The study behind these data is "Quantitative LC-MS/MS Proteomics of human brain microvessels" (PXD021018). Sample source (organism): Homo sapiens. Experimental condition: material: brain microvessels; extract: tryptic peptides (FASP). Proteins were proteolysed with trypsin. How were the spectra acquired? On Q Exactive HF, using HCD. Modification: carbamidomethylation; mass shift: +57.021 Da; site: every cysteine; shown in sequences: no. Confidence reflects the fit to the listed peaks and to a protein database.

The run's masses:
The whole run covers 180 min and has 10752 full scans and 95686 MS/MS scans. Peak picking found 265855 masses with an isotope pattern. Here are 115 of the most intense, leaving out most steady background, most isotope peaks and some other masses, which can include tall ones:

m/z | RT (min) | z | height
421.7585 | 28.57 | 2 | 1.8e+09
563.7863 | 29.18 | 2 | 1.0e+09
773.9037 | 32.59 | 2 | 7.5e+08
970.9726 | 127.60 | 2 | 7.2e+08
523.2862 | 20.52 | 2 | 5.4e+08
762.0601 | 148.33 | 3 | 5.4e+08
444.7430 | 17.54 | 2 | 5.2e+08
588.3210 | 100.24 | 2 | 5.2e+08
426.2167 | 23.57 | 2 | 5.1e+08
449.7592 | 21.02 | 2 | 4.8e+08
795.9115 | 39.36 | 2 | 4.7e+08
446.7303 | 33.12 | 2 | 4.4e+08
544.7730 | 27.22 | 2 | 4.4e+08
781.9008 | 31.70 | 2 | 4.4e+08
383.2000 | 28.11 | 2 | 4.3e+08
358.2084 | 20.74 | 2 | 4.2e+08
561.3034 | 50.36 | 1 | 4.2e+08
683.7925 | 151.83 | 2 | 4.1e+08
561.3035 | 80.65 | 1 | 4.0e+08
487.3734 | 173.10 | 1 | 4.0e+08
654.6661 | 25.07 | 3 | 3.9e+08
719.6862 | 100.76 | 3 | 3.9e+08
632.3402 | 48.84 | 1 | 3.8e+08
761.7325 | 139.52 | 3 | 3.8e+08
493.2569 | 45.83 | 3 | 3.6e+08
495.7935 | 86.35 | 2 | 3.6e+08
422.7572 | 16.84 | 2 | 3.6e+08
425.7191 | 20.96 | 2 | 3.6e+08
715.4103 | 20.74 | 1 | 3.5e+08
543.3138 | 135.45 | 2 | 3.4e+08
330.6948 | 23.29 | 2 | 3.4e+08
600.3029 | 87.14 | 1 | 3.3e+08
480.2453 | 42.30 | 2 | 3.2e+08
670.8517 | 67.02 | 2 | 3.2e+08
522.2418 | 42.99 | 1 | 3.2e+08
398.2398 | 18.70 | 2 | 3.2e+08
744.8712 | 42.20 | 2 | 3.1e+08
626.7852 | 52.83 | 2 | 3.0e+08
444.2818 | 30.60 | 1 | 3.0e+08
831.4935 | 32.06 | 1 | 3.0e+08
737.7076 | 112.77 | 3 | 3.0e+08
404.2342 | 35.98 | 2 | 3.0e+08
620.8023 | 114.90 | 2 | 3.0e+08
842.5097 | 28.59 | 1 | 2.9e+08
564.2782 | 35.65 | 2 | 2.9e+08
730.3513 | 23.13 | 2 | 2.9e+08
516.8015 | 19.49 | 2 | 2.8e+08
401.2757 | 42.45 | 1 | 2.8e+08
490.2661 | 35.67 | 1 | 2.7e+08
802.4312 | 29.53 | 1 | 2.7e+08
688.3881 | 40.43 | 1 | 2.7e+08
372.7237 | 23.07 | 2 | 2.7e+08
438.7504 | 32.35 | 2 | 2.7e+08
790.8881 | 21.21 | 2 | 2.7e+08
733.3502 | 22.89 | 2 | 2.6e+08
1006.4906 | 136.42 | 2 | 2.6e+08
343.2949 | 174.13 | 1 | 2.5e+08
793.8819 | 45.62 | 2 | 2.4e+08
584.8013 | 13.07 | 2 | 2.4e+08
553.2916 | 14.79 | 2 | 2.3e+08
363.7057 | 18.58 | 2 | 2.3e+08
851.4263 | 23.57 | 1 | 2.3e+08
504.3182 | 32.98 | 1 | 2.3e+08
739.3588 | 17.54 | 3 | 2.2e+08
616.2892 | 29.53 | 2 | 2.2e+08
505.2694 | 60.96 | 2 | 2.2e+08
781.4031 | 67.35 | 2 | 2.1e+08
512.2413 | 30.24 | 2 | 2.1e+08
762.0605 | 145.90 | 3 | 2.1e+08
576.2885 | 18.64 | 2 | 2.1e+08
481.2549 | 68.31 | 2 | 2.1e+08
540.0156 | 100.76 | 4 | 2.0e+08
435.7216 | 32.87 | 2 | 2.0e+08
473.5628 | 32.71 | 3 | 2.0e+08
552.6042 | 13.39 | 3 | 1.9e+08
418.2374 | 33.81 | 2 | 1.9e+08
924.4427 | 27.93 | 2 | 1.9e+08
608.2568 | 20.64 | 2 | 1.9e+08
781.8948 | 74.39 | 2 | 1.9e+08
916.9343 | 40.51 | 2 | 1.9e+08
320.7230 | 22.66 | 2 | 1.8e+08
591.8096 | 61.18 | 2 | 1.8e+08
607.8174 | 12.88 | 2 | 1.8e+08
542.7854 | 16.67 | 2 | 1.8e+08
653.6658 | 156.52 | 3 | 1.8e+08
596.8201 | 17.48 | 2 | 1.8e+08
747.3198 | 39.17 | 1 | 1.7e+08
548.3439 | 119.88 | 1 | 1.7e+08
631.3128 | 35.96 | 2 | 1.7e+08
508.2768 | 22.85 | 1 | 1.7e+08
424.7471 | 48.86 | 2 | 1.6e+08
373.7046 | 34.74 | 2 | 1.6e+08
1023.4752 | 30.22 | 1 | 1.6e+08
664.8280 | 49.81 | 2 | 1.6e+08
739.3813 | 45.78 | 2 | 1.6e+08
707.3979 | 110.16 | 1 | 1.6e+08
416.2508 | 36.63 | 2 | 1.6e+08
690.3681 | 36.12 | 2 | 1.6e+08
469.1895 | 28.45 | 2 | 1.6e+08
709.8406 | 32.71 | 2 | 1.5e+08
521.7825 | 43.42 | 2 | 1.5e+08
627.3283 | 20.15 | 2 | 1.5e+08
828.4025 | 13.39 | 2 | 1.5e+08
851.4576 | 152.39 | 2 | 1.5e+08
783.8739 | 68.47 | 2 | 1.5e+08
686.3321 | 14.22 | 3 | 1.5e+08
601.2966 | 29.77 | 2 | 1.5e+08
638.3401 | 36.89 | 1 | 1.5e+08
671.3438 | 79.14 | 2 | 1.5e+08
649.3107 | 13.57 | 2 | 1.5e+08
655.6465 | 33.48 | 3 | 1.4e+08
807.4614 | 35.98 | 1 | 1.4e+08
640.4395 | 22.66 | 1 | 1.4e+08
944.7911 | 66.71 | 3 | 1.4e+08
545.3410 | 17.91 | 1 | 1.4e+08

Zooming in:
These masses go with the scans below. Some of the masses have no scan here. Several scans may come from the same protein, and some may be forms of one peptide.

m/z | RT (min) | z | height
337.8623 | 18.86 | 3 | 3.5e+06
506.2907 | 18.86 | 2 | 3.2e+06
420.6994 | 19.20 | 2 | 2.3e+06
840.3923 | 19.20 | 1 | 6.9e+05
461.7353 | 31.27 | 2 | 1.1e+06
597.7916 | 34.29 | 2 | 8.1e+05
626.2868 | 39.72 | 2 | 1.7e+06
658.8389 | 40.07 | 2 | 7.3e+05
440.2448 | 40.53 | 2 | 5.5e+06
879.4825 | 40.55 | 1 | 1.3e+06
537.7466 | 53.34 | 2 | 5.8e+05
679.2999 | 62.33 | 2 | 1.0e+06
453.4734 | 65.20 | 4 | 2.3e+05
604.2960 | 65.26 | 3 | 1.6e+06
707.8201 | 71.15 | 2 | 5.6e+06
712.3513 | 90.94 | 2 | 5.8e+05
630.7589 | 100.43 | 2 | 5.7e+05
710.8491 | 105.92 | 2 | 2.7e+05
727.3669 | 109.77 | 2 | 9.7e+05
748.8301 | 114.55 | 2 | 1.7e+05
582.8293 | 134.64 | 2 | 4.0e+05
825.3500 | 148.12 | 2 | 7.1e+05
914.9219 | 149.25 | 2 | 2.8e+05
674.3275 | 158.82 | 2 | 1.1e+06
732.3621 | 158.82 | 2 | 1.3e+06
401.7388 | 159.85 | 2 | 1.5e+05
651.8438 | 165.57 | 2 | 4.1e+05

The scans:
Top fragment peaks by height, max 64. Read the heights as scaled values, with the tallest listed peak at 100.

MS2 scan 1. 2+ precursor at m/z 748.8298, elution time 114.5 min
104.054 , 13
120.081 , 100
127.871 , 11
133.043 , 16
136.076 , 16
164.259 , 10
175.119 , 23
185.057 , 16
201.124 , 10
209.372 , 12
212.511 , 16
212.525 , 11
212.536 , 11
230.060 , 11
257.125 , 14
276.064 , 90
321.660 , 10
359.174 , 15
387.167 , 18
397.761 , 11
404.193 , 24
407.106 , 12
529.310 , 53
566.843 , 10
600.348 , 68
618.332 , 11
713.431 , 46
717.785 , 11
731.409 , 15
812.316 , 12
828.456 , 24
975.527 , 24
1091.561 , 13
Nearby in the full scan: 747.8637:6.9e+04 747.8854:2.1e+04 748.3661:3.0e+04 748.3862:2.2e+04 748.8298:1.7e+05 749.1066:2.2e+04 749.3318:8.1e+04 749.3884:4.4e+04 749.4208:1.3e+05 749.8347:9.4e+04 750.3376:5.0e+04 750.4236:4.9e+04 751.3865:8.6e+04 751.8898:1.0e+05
Plausible peptides: {"CDMDFDIAGPSIR": "confident"}
From: Non-selective voltage-gated ion channel VDAC1 (VDAC1, P21796)
Peak assignments: 104.05: M immonium, 120.08: F immonium, 133.04: a1, 175.12: y1, 201.12: SI internal, 276.06: b2, 407.11: b3, 529.31: y5, 600.35: y6, 713.43: y7, 828.46: y8, 975.53: y9

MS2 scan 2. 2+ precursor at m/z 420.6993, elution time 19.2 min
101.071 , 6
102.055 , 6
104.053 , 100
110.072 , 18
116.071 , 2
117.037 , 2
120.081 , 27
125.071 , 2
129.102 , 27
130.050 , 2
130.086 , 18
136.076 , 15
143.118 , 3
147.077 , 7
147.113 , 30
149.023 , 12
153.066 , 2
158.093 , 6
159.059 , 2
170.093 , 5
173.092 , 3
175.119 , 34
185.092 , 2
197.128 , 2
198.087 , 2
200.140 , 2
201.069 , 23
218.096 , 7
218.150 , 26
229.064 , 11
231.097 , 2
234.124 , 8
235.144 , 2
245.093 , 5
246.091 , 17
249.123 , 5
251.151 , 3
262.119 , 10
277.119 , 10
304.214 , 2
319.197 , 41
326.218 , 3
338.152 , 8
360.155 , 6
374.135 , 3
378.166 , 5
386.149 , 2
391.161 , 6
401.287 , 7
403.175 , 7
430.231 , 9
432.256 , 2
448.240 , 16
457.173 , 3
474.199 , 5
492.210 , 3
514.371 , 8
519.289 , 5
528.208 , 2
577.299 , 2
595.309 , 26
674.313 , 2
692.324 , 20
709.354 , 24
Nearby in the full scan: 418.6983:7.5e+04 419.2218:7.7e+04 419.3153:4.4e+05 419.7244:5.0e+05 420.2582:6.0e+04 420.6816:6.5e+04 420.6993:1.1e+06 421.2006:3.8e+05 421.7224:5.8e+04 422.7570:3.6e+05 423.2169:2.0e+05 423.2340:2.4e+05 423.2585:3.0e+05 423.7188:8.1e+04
Plausible peptides: {"MNFETAK": "confident"}
From: Non-selective voltage-gated ion channel VDAC1 (VDAC1, P21796)
Peak assignments: 102.06: E immonium, 104.05: M immonium, 120.08: F immonium, 129.10: y1-H2O, 130.09: y1-NH3, 147.11: y1, 173.09: TA internal, 200.14: y2-H2O, 218.10: a2, 218.15: y2, 229.06: b2-NH3, 231.10: ET internal, 234.12: NF-CO internal, 246.09: b2, 249.12: FE-CO internal, 262.12: NF internal, 277.12: FE internal, 319.20: y3, 360.16: FET-H2O internal, 378.17: FET internal, 391.16: NFE internal, 430.23: y4-H2O, 448.24: y4, 492.21: NFET internal, 577.30: y5-H2O, 595.31: y5, 692.32: y6-NH3, 709.35: y6

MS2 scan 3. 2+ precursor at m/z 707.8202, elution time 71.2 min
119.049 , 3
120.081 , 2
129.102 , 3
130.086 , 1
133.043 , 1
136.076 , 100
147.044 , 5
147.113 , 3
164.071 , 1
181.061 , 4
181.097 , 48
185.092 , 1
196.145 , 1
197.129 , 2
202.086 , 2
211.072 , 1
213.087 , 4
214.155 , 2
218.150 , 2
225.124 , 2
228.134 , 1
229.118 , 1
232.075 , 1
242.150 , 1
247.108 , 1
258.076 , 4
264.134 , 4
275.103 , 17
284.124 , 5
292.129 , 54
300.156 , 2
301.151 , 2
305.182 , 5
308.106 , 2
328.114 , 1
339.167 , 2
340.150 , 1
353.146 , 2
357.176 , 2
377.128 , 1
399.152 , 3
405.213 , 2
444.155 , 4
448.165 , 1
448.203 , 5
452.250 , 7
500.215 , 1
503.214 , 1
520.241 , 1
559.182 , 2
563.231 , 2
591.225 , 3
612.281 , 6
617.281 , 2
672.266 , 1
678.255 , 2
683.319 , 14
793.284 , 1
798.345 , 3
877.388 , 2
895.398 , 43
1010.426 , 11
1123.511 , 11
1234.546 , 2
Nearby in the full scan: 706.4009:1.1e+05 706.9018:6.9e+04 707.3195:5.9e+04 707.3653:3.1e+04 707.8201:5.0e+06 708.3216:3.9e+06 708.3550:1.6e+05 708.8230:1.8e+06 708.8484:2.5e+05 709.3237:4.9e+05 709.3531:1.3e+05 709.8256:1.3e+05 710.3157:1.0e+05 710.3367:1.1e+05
Plausible peptides: {"YQIDPDACFSAK": "confident"}
From: Non-selective voltage-gated ion channel VDAC1 (VDAC1, P21796)
Peak assignments: 120.08: F immonium, 129.10: y1-H2O, 130.09: y1-NH3, 133.04: C(cam) immonium, 136.08: Y immonium, 147.11: y1, 185.09: DP-CO internal, 213.09: DP internal, 214.16: QI-CO internal, 218.15: y2, 229.12: ID internal, 232.08: AC internal, 242.15: QI internal, 264.13: a2, 275.10: b2-NH3, 284.12: PDA internal, 292.13: b2, 305.18: y3, 308.11: CF internal, 328.11: DPD internal, 357.18: QID internal, 399.15: DPDA internal, 405.21: b3, 444.16: PDAC internal, 448.20: y8++, 452.25: y4, 503.21: b4-NH3, 520.24: b4, 591.23: PDACF internal, 612.28: y5, 678.26: PDACFS internal, 683.32: y6, 798.35: y7, 877.39: y8-H2O, 895.40: y8, 1010.43: y9, 1123.51: y10, 1234.55: y11-NH3

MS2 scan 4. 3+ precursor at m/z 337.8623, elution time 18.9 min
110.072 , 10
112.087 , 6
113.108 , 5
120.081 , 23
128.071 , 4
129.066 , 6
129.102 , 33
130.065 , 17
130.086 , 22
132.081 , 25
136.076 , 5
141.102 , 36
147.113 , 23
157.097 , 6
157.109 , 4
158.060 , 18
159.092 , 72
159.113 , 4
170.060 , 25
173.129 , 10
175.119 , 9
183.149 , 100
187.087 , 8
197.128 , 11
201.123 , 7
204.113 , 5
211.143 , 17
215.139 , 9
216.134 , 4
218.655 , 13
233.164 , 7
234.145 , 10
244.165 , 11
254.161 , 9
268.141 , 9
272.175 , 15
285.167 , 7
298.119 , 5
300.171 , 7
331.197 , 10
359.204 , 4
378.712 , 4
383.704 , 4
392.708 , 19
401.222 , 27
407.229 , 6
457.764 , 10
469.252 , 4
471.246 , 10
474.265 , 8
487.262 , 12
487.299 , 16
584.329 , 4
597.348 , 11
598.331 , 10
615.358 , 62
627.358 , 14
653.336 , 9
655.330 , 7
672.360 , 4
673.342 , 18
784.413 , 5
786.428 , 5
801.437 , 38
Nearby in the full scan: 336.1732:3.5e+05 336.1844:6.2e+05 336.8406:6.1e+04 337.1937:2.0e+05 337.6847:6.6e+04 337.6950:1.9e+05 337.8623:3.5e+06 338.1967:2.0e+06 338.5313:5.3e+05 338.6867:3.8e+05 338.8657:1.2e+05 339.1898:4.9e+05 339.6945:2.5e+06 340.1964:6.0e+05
Plausible peptides: {"PIWQRPSK": "confident"}
From: Endoplasmin (HSP90B1, P14625)
Peak assignments: 112.09: R-NH3 immonium, 129.10: y1-H2O, 130.09: y1-NH3, 147.11: y1, 157.10: y3-H2O++, 159.09: W immonium, 183.15: a2, 211.14: b2, 216.13: y2-H2O, 234.15: y2, 254.16: RP internal, 272.18: IW-CO internal, 285.17: QR internal, 300.17: IW internal, 331.20: y3, 392.71: y6-NH3++, 401.22: y6++, 457.76: y7++, 469.25: QRPS internal, 471.25: WQR internal, 487.30: y4, 584.33: IWQR internal, 597.35: y5-H2O, 598.33: y5-NH3, 615.36: y5, 784.41: y6-NH3, 801.44: y6

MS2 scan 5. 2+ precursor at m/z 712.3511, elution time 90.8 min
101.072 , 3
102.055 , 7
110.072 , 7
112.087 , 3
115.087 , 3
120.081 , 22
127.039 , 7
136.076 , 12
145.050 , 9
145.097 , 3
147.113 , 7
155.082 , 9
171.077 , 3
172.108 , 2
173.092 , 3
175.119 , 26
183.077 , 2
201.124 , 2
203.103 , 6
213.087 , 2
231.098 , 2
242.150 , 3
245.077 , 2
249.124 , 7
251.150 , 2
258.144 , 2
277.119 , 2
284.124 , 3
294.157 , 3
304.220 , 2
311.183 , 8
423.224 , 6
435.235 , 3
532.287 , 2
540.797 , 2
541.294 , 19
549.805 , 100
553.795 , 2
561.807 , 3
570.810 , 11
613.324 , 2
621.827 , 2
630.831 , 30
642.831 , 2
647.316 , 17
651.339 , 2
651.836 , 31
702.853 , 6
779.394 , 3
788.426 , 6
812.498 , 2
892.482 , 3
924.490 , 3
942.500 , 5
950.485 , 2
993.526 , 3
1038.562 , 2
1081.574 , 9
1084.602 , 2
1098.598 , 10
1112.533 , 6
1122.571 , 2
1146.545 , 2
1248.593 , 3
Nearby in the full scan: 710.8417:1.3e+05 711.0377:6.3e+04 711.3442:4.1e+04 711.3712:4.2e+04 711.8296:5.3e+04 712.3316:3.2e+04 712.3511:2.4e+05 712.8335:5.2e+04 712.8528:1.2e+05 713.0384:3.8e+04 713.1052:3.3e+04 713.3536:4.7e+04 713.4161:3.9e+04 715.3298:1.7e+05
Plausible peptides: {"ATEETLQEVFEK": "fairly confident"}
From: Nucleolin (NCL, P19338)
Peak assignments: 101.07: Q immonium, 102.06: E immonium, 120.08: F immonium, 145.10: a2, 147.11: y1, 155.08: b2-H2O, 173.09: b2, 258.14: y2-H2O, 284.12: b3-H2O, 423.22: y3, 651.34: y5, 779.39: y6, 892.48: y7, 993.53: y8, 1122.57: y9

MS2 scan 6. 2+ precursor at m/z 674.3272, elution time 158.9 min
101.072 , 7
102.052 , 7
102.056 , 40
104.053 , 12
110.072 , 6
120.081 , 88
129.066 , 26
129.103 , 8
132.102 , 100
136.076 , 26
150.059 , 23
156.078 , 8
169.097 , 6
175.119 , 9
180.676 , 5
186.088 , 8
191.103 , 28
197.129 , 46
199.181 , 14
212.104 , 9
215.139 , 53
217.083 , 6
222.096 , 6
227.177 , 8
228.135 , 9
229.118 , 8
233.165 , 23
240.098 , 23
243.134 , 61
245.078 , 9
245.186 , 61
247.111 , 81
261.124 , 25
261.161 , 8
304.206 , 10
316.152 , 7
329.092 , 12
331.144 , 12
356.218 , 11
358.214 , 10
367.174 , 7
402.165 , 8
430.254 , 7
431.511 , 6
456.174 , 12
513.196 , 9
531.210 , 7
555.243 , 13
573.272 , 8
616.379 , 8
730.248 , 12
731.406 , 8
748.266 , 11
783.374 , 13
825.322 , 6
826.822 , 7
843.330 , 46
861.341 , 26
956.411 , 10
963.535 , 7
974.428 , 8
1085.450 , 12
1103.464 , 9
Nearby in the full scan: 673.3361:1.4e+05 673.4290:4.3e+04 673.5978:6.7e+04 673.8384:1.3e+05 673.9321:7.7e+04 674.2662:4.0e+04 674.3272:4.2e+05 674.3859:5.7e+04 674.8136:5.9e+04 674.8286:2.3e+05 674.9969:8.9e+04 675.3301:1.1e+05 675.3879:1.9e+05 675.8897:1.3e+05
Plausible peptides: {"GAGTDEGCLIEIL": "confident"}
From: Annexin A4 (ANXA4, P09525)
Peak assignments: 101.07: a2, 102.06: E immonium, 129.07: b2, 132.10: y1, 186.09: b3, 227.18: y2-H2O, 245.19: y2, 331.14: GCL internal, 356.22: y3-H2O, 402.17: b5, 513.20: b6-H2O, 531.21: b6, 730.25: b8-H2O, 748.27: b8, 843.33: b9-H2O, 861.34: b9, 956.41: b10-H2O, 974.43: b10, 1085.45: b11-H2O, 1103.46: b11

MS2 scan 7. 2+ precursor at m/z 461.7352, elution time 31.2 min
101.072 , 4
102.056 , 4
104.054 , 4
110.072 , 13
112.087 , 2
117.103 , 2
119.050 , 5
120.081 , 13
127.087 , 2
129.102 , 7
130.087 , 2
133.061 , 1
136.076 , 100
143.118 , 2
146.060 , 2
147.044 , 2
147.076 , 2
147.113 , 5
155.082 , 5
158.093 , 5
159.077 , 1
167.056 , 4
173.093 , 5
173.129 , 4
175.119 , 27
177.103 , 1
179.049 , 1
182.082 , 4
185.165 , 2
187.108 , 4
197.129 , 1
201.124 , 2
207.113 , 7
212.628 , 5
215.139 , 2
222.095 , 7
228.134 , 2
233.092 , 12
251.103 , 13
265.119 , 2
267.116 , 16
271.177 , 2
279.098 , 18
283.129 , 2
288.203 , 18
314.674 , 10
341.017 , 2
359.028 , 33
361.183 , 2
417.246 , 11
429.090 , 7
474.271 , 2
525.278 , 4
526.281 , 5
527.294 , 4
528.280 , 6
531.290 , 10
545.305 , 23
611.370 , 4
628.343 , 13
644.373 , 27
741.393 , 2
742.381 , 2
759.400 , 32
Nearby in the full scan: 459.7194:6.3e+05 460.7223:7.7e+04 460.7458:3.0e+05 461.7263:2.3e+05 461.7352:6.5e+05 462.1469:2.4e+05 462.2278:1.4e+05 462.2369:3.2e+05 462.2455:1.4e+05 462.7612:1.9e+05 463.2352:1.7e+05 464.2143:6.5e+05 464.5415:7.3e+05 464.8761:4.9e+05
Plausible peptides: {"YDVQELR": "confident"}
From: Annexin A4 (ANXA4, P09525)
Peak assignments: 101.07: Q immonium, 102.06: E immonium, 112.09: R-NH3 immonium, 136.08: Y immonium, 158.09: y1-NH3, 175.12: y1, 228.13: VQ internal, 251.10: a2, 271.18: y2-NH3, 279.10: b2, 288.20: y2, 417.25: y3, 527.29: y4-H2O, 528.28: y4-NH3, 545.31: y4, 644.37: y5, 741.39: y6-H2O, 759.40: y6

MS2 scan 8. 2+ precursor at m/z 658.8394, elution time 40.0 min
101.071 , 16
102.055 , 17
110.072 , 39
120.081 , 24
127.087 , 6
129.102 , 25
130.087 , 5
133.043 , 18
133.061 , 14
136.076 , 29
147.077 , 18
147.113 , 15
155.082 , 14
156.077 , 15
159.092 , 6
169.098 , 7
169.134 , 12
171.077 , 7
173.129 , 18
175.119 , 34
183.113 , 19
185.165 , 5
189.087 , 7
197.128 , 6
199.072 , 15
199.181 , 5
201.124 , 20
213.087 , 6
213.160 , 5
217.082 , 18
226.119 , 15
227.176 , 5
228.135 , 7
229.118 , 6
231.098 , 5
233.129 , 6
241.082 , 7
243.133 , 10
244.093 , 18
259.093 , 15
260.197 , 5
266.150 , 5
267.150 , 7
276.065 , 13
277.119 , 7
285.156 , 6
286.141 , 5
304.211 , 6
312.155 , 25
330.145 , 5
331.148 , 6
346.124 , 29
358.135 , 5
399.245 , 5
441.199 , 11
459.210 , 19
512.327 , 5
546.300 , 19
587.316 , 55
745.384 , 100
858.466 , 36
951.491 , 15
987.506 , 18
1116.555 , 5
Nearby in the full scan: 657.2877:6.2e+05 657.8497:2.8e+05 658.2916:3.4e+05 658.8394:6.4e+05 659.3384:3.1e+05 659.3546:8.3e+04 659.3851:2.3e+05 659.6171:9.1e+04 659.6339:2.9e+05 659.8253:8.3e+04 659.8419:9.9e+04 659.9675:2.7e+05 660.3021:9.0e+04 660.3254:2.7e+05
Plausible peptides: {"LSEEISAPVSER": "confident"}
From: Transmembrane protein 35B (TMEM35B, Q8NCS4)
Peak assignments: 102.06: E immonium, 173.13: a2, 175.12: y1, 183.11: b2-H2O, 201.12: b2, 312.16: b3-H2O, 346.12: SEE internal, 441.20: b4-H2O, 459.21: b4, 587.32: y5, 745.38: y7, 858.47: y8, 987.51: y9, 1116.56: y10

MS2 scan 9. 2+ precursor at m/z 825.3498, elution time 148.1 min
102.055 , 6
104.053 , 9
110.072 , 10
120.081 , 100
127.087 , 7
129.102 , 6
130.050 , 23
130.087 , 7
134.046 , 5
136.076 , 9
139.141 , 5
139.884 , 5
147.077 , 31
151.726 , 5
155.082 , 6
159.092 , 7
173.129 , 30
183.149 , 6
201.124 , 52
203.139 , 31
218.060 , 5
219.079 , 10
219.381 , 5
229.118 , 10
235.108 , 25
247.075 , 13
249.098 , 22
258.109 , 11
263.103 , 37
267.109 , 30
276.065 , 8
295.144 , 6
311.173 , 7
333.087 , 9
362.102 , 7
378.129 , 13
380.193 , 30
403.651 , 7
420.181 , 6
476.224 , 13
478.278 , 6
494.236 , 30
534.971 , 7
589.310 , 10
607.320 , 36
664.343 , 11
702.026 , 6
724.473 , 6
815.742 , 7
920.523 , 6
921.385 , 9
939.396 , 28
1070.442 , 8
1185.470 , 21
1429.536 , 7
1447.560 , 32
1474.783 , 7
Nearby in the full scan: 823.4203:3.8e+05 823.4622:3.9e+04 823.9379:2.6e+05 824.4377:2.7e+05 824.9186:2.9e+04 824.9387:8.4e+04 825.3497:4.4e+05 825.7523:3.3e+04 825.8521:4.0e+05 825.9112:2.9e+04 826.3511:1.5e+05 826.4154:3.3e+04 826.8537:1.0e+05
Plausible peptides: {"EHINLGCDMDFDIA": "confident"}
From: Non-selective voltage-gated ion channel VDAC1 (VDAC1, P21796)
Peak assignments: 102.06: a1, 104.05: M immonium, 110.07: H immonium, 120.08: F immonium, 201.12: DI-CO internal, 203.14: y2, 218.06: GC internal, 219.08: DM-CO internal, 229.12: DI internal, 235.11: DF-CO internal, 247.08: DM internal, 249.10: b2-H2O, 263.10: DF internal, 267.11: b2, 276.07: CD internal, 333.09: GCD internal, 362.10: DMD internal, 378.13: DFD internal, 380.19: b3, 476.22: b4-H2O, 478.28: HINL internal, 494.24: b4, 589.31: b5-H2O, 607.32: b5, 664.34: b6, 921.39: b8-H2O, 939.40: b8, 1070.44: b9, 1185.47: b10, 1447.56: b12

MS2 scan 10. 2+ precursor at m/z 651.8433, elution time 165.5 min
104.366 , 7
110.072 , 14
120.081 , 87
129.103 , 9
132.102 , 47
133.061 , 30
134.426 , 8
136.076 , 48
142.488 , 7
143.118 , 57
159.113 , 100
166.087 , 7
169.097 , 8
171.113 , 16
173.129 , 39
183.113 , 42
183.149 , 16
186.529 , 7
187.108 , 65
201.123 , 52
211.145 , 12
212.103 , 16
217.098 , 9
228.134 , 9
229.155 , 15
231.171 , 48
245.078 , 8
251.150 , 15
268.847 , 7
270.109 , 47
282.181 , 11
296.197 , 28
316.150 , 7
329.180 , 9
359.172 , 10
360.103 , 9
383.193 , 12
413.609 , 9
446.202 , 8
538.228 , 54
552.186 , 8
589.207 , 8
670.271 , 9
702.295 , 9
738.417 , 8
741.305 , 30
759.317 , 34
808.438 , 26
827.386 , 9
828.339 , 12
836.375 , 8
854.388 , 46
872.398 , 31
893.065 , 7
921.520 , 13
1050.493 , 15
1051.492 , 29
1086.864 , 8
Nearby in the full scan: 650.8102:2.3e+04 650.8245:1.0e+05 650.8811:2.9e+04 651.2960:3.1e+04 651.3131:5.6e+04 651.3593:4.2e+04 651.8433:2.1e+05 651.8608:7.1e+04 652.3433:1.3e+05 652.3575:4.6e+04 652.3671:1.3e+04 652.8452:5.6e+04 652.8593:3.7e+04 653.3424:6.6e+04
Plausible peptides: {"GLGTDEDAIISVL": "confident"}
From: Annexin A4 (ANXA4, P09525)
Peak assignments: 132.10: y1, 143.12: a2, 171.11: b2, 228.13: b3, 231.17: y2, 329.18: b4, 360.10: DED internal, 670.27: b7-H2O, 741.31: b8-H2O, 759.32: b8, 854.39: b9-H2O, 872.40: b9

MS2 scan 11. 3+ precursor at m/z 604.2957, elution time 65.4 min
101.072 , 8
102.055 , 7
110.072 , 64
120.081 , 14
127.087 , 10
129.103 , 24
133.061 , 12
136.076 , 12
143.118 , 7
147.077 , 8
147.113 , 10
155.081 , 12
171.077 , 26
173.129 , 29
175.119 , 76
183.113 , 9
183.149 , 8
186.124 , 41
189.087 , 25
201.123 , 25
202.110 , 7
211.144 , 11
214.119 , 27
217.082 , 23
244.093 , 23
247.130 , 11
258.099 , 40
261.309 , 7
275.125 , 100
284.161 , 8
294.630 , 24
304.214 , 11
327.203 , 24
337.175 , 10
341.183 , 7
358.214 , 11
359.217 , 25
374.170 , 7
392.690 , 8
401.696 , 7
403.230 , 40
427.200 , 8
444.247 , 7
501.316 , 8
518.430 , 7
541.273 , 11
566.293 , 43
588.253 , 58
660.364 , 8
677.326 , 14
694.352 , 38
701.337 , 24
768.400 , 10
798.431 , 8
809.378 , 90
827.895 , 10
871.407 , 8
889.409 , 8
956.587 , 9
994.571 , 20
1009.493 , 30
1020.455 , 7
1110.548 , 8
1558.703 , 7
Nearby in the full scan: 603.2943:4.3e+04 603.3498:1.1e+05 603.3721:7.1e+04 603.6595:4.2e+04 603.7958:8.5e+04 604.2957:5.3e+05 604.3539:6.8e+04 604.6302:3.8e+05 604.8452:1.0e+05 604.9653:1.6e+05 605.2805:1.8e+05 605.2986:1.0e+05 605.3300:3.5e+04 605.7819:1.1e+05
Plausible peptides: {"HHPTDITSLDQYVER": "confident"}
From: Endoplasmin (HSP90B1, P14625)
Peak assignments: 101.07: Q immonium, 102.06: E immonium, 110.07: H immonium, 136.08: Y immonium, 171.08: TS-H2O internal, 173.13: SL-CO internal, 175.12: y1, 183.11: SL-H2O internal, 189.09: TS internal, 201.12: SL internal, 217.08: TD internal, 244.09: DQ internal, 247.13: a2, 275.13: b2, 294.63: b5++, 392.69: b7-H2O++, 401.70: b7++, 403.23: y3, 566.29: y4, 588.25: b5, 677.33: y5-NH3, 694.35: y5, 701.34: b6, 809.38: y6, 871.41: b8-H2O, 889.41: b8, 1009.49: y8, 1110.55: y9

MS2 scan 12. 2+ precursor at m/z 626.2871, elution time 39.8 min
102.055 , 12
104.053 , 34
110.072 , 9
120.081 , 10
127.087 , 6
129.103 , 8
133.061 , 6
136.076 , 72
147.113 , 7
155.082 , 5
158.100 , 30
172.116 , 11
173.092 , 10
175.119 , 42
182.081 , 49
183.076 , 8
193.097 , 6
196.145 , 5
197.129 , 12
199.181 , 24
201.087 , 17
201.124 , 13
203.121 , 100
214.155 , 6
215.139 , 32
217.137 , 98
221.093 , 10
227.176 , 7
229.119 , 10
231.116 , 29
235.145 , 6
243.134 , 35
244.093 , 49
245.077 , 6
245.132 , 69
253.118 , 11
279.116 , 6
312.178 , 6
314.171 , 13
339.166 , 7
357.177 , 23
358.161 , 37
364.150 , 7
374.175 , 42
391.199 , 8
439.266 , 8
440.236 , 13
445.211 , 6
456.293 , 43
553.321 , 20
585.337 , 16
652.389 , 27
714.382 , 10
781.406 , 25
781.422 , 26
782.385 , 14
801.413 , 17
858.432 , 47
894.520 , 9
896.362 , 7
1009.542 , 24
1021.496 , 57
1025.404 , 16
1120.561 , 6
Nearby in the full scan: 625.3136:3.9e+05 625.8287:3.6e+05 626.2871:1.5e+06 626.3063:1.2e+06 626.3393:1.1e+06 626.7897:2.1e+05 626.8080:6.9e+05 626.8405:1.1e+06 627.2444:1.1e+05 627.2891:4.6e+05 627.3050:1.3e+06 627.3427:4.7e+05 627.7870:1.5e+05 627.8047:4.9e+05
Plausible peptides: none found

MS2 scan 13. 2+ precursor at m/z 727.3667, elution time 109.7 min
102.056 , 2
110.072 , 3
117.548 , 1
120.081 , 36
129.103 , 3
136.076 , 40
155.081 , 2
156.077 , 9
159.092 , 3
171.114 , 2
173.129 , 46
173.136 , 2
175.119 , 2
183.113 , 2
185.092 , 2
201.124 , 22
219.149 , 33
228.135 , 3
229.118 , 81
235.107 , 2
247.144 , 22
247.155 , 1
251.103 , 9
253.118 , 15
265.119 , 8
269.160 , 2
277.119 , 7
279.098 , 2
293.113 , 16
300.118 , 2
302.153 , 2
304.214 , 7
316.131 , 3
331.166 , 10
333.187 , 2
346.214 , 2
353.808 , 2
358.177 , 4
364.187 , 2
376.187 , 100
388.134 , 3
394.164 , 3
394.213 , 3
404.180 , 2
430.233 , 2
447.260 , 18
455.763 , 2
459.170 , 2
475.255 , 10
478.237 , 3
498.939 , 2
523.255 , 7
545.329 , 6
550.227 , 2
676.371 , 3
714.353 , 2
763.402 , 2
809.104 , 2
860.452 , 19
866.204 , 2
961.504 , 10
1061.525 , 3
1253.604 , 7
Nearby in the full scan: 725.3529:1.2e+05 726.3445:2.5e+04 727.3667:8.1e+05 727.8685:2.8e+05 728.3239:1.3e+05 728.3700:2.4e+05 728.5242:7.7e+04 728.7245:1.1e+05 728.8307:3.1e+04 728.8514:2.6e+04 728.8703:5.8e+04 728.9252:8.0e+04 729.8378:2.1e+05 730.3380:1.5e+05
Plausible peptides: {"SIYETPSMGLLDK": "fairly confident"}
From: Eukaryotic translation initiation factor 3 subunit B (EIF3B, P55884)
Peak assignments: 102.06: E immonium, 129.10: y1-H2O, 136.08: Y immonium, 173.13: a2, 183.11: b2-H2O, 201.12: b2, 302.15: MGL internal, 316.13: PSM internal, 364.19: b3, 394.16: YET internal, 545.33: y5, 676.37: y6, 763.40: y7, 860.45: y8, 961.50: y9, 1253.60: y11

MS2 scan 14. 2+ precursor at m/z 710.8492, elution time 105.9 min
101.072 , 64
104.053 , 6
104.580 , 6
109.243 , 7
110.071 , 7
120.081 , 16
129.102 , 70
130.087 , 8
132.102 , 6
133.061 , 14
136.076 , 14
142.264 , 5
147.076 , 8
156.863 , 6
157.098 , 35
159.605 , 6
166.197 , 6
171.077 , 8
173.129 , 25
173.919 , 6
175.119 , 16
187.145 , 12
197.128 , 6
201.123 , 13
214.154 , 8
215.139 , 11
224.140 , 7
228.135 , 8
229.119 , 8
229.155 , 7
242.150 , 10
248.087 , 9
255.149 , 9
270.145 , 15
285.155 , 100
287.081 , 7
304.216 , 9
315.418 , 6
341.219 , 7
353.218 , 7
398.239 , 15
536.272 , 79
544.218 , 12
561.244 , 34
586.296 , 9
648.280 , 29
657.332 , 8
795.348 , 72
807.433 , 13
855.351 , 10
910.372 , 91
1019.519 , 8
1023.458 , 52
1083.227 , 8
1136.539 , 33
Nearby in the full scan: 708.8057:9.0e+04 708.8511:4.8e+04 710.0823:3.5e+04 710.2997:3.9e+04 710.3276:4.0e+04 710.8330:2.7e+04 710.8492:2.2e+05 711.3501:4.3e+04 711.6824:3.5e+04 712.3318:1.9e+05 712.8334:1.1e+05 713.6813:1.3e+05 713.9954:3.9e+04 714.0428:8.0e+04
Plausible peptides: {"GVQLIDFSPCER": "confident"}
From: Eukaryotic translation initiation factor 3 subunit B (EIF3B, P55884)
Peak assignments: 101.07: Q immonium, 120.08: F immonium, 129.10: a2, 157.10: b2, 175.12: y1, 201.12: ID-CO internal, 214.15: QL-CO internal, 228.14: VQ internal, 229.12: ID internal, 242.15: QL internal, 285.16: b3, 341.22: VQL internal, 398.24: b4, 544.22: y4-NH3, 561.24: y4, 648.28: y5, 795.35: y6, 910.37: y7, 1023.46: y8, 1136.54: y9

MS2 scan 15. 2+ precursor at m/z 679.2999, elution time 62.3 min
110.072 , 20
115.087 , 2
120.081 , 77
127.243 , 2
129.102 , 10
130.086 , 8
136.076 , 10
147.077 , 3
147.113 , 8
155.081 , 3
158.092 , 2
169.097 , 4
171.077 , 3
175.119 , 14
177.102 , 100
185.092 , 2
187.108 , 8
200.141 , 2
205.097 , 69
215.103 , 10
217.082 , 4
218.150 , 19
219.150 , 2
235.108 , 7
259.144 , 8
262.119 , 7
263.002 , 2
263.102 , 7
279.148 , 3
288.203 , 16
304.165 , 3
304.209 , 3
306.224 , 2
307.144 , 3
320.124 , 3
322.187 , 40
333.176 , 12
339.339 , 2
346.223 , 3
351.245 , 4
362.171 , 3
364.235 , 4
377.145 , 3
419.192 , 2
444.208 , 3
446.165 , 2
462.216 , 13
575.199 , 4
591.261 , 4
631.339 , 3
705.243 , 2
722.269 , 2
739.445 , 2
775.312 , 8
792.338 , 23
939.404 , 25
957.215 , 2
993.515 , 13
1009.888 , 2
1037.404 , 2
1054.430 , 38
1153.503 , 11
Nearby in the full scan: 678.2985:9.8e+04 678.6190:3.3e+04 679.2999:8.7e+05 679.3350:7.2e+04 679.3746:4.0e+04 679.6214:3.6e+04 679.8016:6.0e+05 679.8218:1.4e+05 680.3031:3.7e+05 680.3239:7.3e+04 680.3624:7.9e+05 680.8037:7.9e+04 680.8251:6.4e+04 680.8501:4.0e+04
Plausible peptides: {"GFVDFNSEEDAK": "confident"}
From: Nucleolin (NCL, P19338)
Peak assignments: 120.08: F immonium, 129.10: y1-H2O, 130.09: y1-NH3, 147.11: y1, 177.10: a2, 187.11: VD-CO internal, 200.14: y2-H2O, 205.10: b2, 215.10: VD internal, 217.08: SE internal, 218.15: y2, 235.11: DF-CO internal, 262.12: FN internal, 263.10: DF internal, 304.17: b3, 333.18: y3, 362.17: FVD internal, 377.15: DFN internal, 419.19: b4, 444.21: y4-H2O, 462.22: y4, 591.26: y5, 775.31: y7-NH3, 792.34: y7, 939.40: y8, 1037.40: y9-NH3, 1054.43: y9, 1153.50: y10

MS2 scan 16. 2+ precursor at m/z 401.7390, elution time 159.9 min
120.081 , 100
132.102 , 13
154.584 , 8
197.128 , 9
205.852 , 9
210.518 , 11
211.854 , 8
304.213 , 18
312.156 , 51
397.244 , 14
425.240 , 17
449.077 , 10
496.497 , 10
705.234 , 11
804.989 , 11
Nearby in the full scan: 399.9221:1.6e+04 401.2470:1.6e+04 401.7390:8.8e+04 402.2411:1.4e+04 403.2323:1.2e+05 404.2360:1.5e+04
Plausible peptides: no reliable match

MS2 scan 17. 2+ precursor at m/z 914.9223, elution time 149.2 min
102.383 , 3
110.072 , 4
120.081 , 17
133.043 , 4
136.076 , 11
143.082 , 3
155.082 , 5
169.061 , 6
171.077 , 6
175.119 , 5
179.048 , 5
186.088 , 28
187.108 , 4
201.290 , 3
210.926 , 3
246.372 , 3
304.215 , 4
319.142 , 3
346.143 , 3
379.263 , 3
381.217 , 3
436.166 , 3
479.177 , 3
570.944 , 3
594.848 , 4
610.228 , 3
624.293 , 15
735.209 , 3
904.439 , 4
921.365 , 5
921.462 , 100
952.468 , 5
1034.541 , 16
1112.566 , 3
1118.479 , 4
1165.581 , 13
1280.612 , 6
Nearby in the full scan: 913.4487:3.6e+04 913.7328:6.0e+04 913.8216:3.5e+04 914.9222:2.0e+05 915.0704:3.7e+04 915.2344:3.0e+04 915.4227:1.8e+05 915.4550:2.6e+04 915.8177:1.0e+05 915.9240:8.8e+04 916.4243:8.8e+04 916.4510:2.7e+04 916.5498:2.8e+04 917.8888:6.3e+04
Plausible peptides: {"GQFSEDMIPTVGFNMR": "fairly confident"}
From: ADP-ribosylation factor-like protein 8B (ARL8B, Q9NVJ2)
Peak assignments: 120.08: F immonium, 169.06: b2-NH3, 175.12: y1, 186.09: b2, 319.14: GFN internal, 479.18: FSED internal, 624.29: y5, 904.44: y8-NH3, 921.46: y8, 1034.54: y9, 1165.58: y10, 1280.61: y11

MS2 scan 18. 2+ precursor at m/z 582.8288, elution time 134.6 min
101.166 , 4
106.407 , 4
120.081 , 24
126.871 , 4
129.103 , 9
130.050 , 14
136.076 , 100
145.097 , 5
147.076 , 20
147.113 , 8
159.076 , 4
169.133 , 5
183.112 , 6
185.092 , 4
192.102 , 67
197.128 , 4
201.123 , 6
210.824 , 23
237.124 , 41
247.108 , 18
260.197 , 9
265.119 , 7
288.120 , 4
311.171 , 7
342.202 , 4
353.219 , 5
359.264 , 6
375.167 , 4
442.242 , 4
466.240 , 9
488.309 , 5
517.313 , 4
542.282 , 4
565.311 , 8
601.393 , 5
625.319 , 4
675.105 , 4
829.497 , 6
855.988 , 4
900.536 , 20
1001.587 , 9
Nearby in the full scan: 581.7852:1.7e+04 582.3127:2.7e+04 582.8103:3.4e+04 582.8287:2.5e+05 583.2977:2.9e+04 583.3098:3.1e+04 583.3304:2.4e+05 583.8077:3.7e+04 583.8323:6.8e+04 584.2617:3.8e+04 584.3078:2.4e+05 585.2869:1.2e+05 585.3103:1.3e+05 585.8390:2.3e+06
Plausible peptides: {"YTADLLEVLK": "confident"}
From: Organic solute transporter subunit alpha (SLC51A, Q86UW1)
Peak assignments: 129.10: y1-H2O, 136.08: Y immonium, 147.11: y1, 237.12: a2, 247.11: b2-H2O, 260.20: y2, 265.12: b2, 288.12: TAD internal, 342.20: DLL internal, 359.26: y3, 488.31: y4, 601.39: y5, 829.50: y7, 900.54: y8, 1001.59: y9

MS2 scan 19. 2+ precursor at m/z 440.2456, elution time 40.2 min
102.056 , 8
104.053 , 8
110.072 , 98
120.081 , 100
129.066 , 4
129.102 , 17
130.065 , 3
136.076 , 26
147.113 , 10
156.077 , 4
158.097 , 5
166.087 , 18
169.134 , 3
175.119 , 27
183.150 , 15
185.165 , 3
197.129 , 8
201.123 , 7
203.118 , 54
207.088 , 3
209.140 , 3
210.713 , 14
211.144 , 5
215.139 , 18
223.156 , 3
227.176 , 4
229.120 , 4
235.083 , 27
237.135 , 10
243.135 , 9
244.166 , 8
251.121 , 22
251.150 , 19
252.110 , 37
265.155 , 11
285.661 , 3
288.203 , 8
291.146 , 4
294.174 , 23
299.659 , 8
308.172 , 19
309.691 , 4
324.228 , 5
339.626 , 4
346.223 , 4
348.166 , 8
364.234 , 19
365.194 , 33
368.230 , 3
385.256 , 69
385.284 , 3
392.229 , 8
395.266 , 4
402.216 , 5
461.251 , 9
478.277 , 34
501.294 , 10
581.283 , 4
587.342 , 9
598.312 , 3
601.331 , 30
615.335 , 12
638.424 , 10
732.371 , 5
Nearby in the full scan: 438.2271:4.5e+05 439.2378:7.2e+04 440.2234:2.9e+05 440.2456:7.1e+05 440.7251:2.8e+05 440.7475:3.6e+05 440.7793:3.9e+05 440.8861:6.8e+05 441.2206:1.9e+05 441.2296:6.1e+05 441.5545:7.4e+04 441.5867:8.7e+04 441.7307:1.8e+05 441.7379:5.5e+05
Plausible peptides: {"NHLLHVF": "fairly confident"}
From: Annexin A4 (ANXA4, P09525)
Peak assignments: 110.07: H immonium, 120.08: F immonium, 166.09: y1, 209.14: HV-CO internal, 223.16: HL-CO internal, 227.18: LL internal, 235.08: b2-NH3, 237.14: HV internal, 251.15: HL internal, 252.11: b2, 265.16: y2, 299.66: b5-NH3++, 308.17: b5++, 348.17: b3-NH3, 364.23: HLL internal, 365.19: b3, 402.22: y3, 461.25: b4-NH3, 478.28: b4, 501.29: HLLH internal, 587.34: a5, 598.31: b5-NH3, 615.34: b5

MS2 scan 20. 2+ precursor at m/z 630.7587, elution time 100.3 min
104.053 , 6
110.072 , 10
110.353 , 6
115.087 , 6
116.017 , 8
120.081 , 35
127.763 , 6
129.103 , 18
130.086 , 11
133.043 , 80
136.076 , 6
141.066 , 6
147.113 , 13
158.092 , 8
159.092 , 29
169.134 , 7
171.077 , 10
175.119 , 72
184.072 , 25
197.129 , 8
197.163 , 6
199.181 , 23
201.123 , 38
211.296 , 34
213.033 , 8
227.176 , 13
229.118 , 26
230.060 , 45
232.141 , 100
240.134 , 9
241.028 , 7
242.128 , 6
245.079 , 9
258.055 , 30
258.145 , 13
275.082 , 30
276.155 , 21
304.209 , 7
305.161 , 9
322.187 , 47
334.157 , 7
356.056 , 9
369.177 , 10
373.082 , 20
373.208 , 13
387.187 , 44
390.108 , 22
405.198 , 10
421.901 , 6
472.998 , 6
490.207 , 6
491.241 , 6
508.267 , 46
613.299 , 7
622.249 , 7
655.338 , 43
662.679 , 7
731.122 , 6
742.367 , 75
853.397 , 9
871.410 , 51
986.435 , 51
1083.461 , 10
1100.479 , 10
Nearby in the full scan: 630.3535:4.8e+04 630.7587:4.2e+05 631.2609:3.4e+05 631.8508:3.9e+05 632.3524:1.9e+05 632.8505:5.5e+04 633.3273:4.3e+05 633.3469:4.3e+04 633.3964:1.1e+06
Plausible peptides: {"CNDESFWFR": "confident"}
From: OCIA domain-containing protein 1 (OCIAD1, Q9NX40)
Peak assignments: 120.08: F immonium, 133.04: a1, 158.09: y1-NH3, 159.09: W immonium, 175.12: y1, 245.08: DE internal, 258.06: b2-NH3, 275.08: b2, 305.16: y2-NH3, 322.19: y2, 334.16: FW internal, 373.08: b3-NH3, 390.11: b3, 491.24: y3-NH3, 508.27: y3, 622.25: parent-NH3++, 655.34: y4, 742.37: y5, 853.40: y6-H2O, 871.41: y6, 986.44: y7, 1083.46: y8-NH3, 1100.48: y8

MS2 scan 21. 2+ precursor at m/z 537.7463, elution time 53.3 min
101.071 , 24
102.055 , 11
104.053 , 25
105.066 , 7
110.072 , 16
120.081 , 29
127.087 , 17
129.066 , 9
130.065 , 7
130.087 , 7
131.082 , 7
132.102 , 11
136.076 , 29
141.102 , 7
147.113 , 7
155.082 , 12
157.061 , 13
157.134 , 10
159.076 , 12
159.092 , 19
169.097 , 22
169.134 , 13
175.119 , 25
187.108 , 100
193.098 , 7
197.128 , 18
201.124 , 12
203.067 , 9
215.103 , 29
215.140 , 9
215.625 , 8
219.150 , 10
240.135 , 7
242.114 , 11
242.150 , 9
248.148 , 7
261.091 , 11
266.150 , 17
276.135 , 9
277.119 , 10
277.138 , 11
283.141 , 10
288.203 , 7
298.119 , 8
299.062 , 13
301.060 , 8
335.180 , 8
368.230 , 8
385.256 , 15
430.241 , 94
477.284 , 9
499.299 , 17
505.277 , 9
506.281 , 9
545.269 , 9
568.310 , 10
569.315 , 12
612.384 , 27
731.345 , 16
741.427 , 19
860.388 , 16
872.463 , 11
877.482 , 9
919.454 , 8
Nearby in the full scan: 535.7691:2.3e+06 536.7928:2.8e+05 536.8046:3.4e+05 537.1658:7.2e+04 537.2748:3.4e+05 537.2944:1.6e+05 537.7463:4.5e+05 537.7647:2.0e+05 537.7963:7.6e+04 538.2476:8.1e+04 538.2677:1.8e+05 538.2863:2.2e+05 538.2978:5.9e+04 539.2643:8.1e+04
Plausible peptides: {"DVEWDPTGR": "confident"}
From: Eukaryotic translation initiation factor 3 subunit B (EIF3B, P55884)
Peak assignments: 102.06: E immonium, 159.09: W immonium, 175.12: y1, 187.11: a2, 215.10: b2, 215.63: y4++, 430.24: y4, 545.27: y5, 731.35: y6, 860.39: y7

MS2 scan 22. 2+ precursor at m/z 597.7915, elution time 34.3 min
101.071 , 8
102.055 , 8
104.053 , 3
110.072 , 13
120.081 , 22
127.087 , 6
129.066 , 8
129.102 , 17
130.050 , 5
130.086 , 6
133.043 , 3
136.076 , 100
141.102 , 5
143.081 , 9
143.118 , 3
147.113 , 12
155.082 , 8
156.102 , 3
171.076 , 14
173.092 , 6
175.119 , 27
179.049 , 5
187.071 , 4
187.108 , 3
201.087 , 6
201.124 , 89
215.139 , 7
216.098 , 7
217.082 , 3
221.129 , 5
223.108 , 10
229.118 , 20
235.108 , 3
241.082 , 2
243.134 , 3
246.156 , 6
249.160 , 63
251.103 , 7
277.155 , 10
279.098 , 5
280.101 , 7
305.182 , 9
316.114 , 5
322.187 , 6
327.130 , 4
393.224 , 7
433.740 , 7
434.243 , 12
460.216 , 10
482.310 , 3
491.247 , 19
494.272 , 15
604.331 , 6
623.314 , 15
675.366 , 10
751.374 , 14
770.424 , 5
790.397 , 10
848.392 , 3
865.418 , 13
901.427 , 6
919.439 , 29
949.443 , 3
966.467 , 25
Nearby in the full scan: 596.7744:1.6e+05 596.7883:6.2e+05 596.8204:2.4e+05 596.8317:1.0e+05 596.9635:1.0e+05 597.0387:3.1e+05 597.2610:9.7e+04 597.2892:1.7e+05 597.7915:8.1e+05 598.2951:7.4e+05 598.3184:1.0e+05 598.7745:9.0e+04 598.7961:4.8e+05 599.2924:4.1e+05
Plausible peptides: {"DITNQETFAR": "confident"}
From: Ras-related protein Rab-5B (RAB5B, P61020)
Peak assignments: 101.07: Q immonium, 102.06: E immonium, 120.08: F immonium, 175.12: y1, 201.12: a2, 229.12: b2, 246.16: y2, 393.22: y3, 494.27: y4, 623.31: y5, 751.37: y6, 848.39: y7-NH3, 865.42: y7, 966.47: y8

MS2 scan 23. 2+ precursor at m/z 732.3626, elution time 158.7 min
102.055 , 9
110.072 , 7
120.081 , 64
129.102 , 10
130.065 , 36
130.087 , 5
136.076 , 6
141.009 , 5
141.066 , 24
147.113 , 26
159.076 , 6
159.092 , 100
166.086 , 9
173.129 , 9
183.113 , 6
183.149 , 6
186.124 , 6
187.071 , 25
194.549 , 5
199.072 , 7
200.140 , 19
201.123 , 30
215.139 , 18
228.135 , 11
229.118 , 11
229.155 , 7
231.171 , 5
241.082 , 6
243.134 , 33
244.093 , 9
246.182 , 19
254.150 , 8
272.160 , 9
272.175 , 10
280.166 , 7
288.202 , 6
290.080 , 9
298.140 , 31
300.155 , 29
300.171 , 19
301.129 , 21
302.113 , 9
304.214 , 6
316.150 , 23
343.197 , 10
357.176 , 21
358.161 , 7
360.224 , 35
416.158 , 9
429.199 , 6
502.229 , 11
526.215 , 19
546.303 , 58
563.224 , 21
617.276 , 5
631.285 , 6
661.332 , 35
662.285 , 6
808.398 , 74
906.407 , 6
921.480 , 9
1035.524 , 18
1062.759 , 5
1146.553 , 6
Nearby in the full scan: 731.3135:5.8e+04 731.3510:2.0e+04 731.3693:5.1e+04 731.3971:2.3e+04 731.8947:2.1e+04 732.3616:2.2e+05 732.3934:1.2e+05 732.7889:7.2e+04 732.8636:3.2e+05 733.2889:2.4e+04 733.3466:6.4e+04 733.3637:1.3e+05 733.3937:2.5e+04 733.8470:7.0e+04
Plausible peptides: {"ADLENIFDWNVK": "confident"}
From: Signal peptidase complex subunit 3 (SPCS3, P61009)
Peak assignments: 102.06: E immonium, 120.08: F immonium, 129.10: y1-H2O, 130.09: y1-NH3, 147.11: y1, 159.08: a2, 159.09: W immonium, 187.07: b2, 200.14: NI-CO internal, 201.12: DL-CO internal, 215.14: LE-CO internal, 228.14: NI internal, 229.12: DL internal, 229.16: y2-NH3, 243.13: LE internal, 244.09: EN internal, 246.18: y2, 272.16: a3, 300.16: b3, 301.13: WN internal, 302.11: DW internal, 343.20: y3-NH3, 357.18: LEN internal, 358.16: DLE internal, 360.22: y3, 416.16: DWN internal, 429.20: b4, 526.22: b5-NH3, 546.30: y4, 563.22: FDWN internal, 661.33: y5, 808.40: y6, 921.48: y7, 1035.52: y8, 1146.55: y9-H2O

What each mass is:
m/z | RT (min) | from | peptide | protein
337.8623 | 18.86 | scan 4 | PIWQRPSK | HSP90B1
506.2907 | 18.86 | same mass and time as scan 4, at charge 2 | PIWQRPSK | HSP90B1
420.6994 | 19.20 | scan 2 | MNFETAK | VDAC1
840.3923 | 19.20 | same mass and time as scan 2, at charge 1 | MNFETAK | VDAC1
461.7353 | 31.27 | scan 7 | YDVQELR | ANXA4
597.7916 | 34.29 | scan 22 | DITNQETFAR | RAB5B
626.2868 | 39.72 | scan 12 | unknown | -
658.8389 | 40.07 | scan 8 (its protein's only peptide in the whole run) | LSEEISAPVSER | TMEM35B (rests on one peptide)
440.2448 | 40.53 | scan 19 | NHLLHVF | ANXA4
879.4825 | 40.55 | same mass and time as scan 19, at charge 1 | NHLLHVF | ANXA4
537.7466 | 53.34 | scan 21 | DVEWDPTGR | EIF3B
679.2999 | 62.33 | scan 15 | GFVDFNSEEDAK | NCL
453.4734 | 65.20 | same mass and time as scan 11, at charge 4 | HHPTDITSLDQYVER | HSP90B1
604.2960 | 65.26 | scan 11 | HHPTDITSLDQYVER | HSP90B1
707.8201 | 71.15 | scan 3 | YQIDPDACFSAK | VDAC1
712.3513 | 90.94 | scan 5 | ATEETLQEVFEK | NCL
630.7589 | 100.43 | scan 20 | CNDESFWFR | OCIAD1
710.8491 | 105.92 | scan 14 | GVQLIDFSPCER | EIF3B
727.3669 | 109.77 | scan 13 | SIYETPSMGLLDK | EIF3B
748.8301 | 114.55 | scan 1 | CDMDFDIAGPSIR | VDAC1
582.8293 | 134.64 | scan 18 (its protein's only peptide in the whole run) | YTADLLEVLK | SLC51A (rests on one peptide)
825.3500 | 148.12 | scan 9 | EHINLGCDMDFDIA | VDAC1
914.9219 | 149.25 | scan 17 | GQFSEDMIPTVGFNMR | ARL8B
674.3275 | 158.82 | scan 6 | GAGTDEGCLIEIL | ANXA4
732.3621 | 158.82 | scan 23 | ADLENIFDWNVK | SPCS3
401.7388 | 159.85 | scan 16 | unknown | -
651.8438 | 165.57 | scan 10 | GLGTDEDAIISVL | ANXA4

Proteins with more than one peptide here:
- Scans 1, 2, 3 and 9: 4 peptides of Non-selective voltage-gated ion channel VDAC1 (VDAC1, P21796). These scans cover residues 121-139, 155-161 and 225-236 of its 283 residues.
- Scans 4 and 11: 2 peptides of Endoplasmin (HSP90B1, P14625). These scans cover residues 341-348 and 516-530 of its 803 residues.
- Scans 5 and 15: 2 peptides of Nucleolin (NCL, P19338). These scans cover residues 497-508 and 613-624 of its 710 residues.
- Scans 6, 7, 10 and 19: 4 peptides of Annexin A4 (ANXA4, P09525). These scans cover residues 29-41, 90-96, 101-113 and 203-209 of its 319 residues.
- Scans 13, 14 and 21: 3 peptides of Eukaryotic translation initiation factor 3 subunit B (EIF3B, P55884). These scans cover residues 375-386, 447-459 and 656-664 of its 814 residues.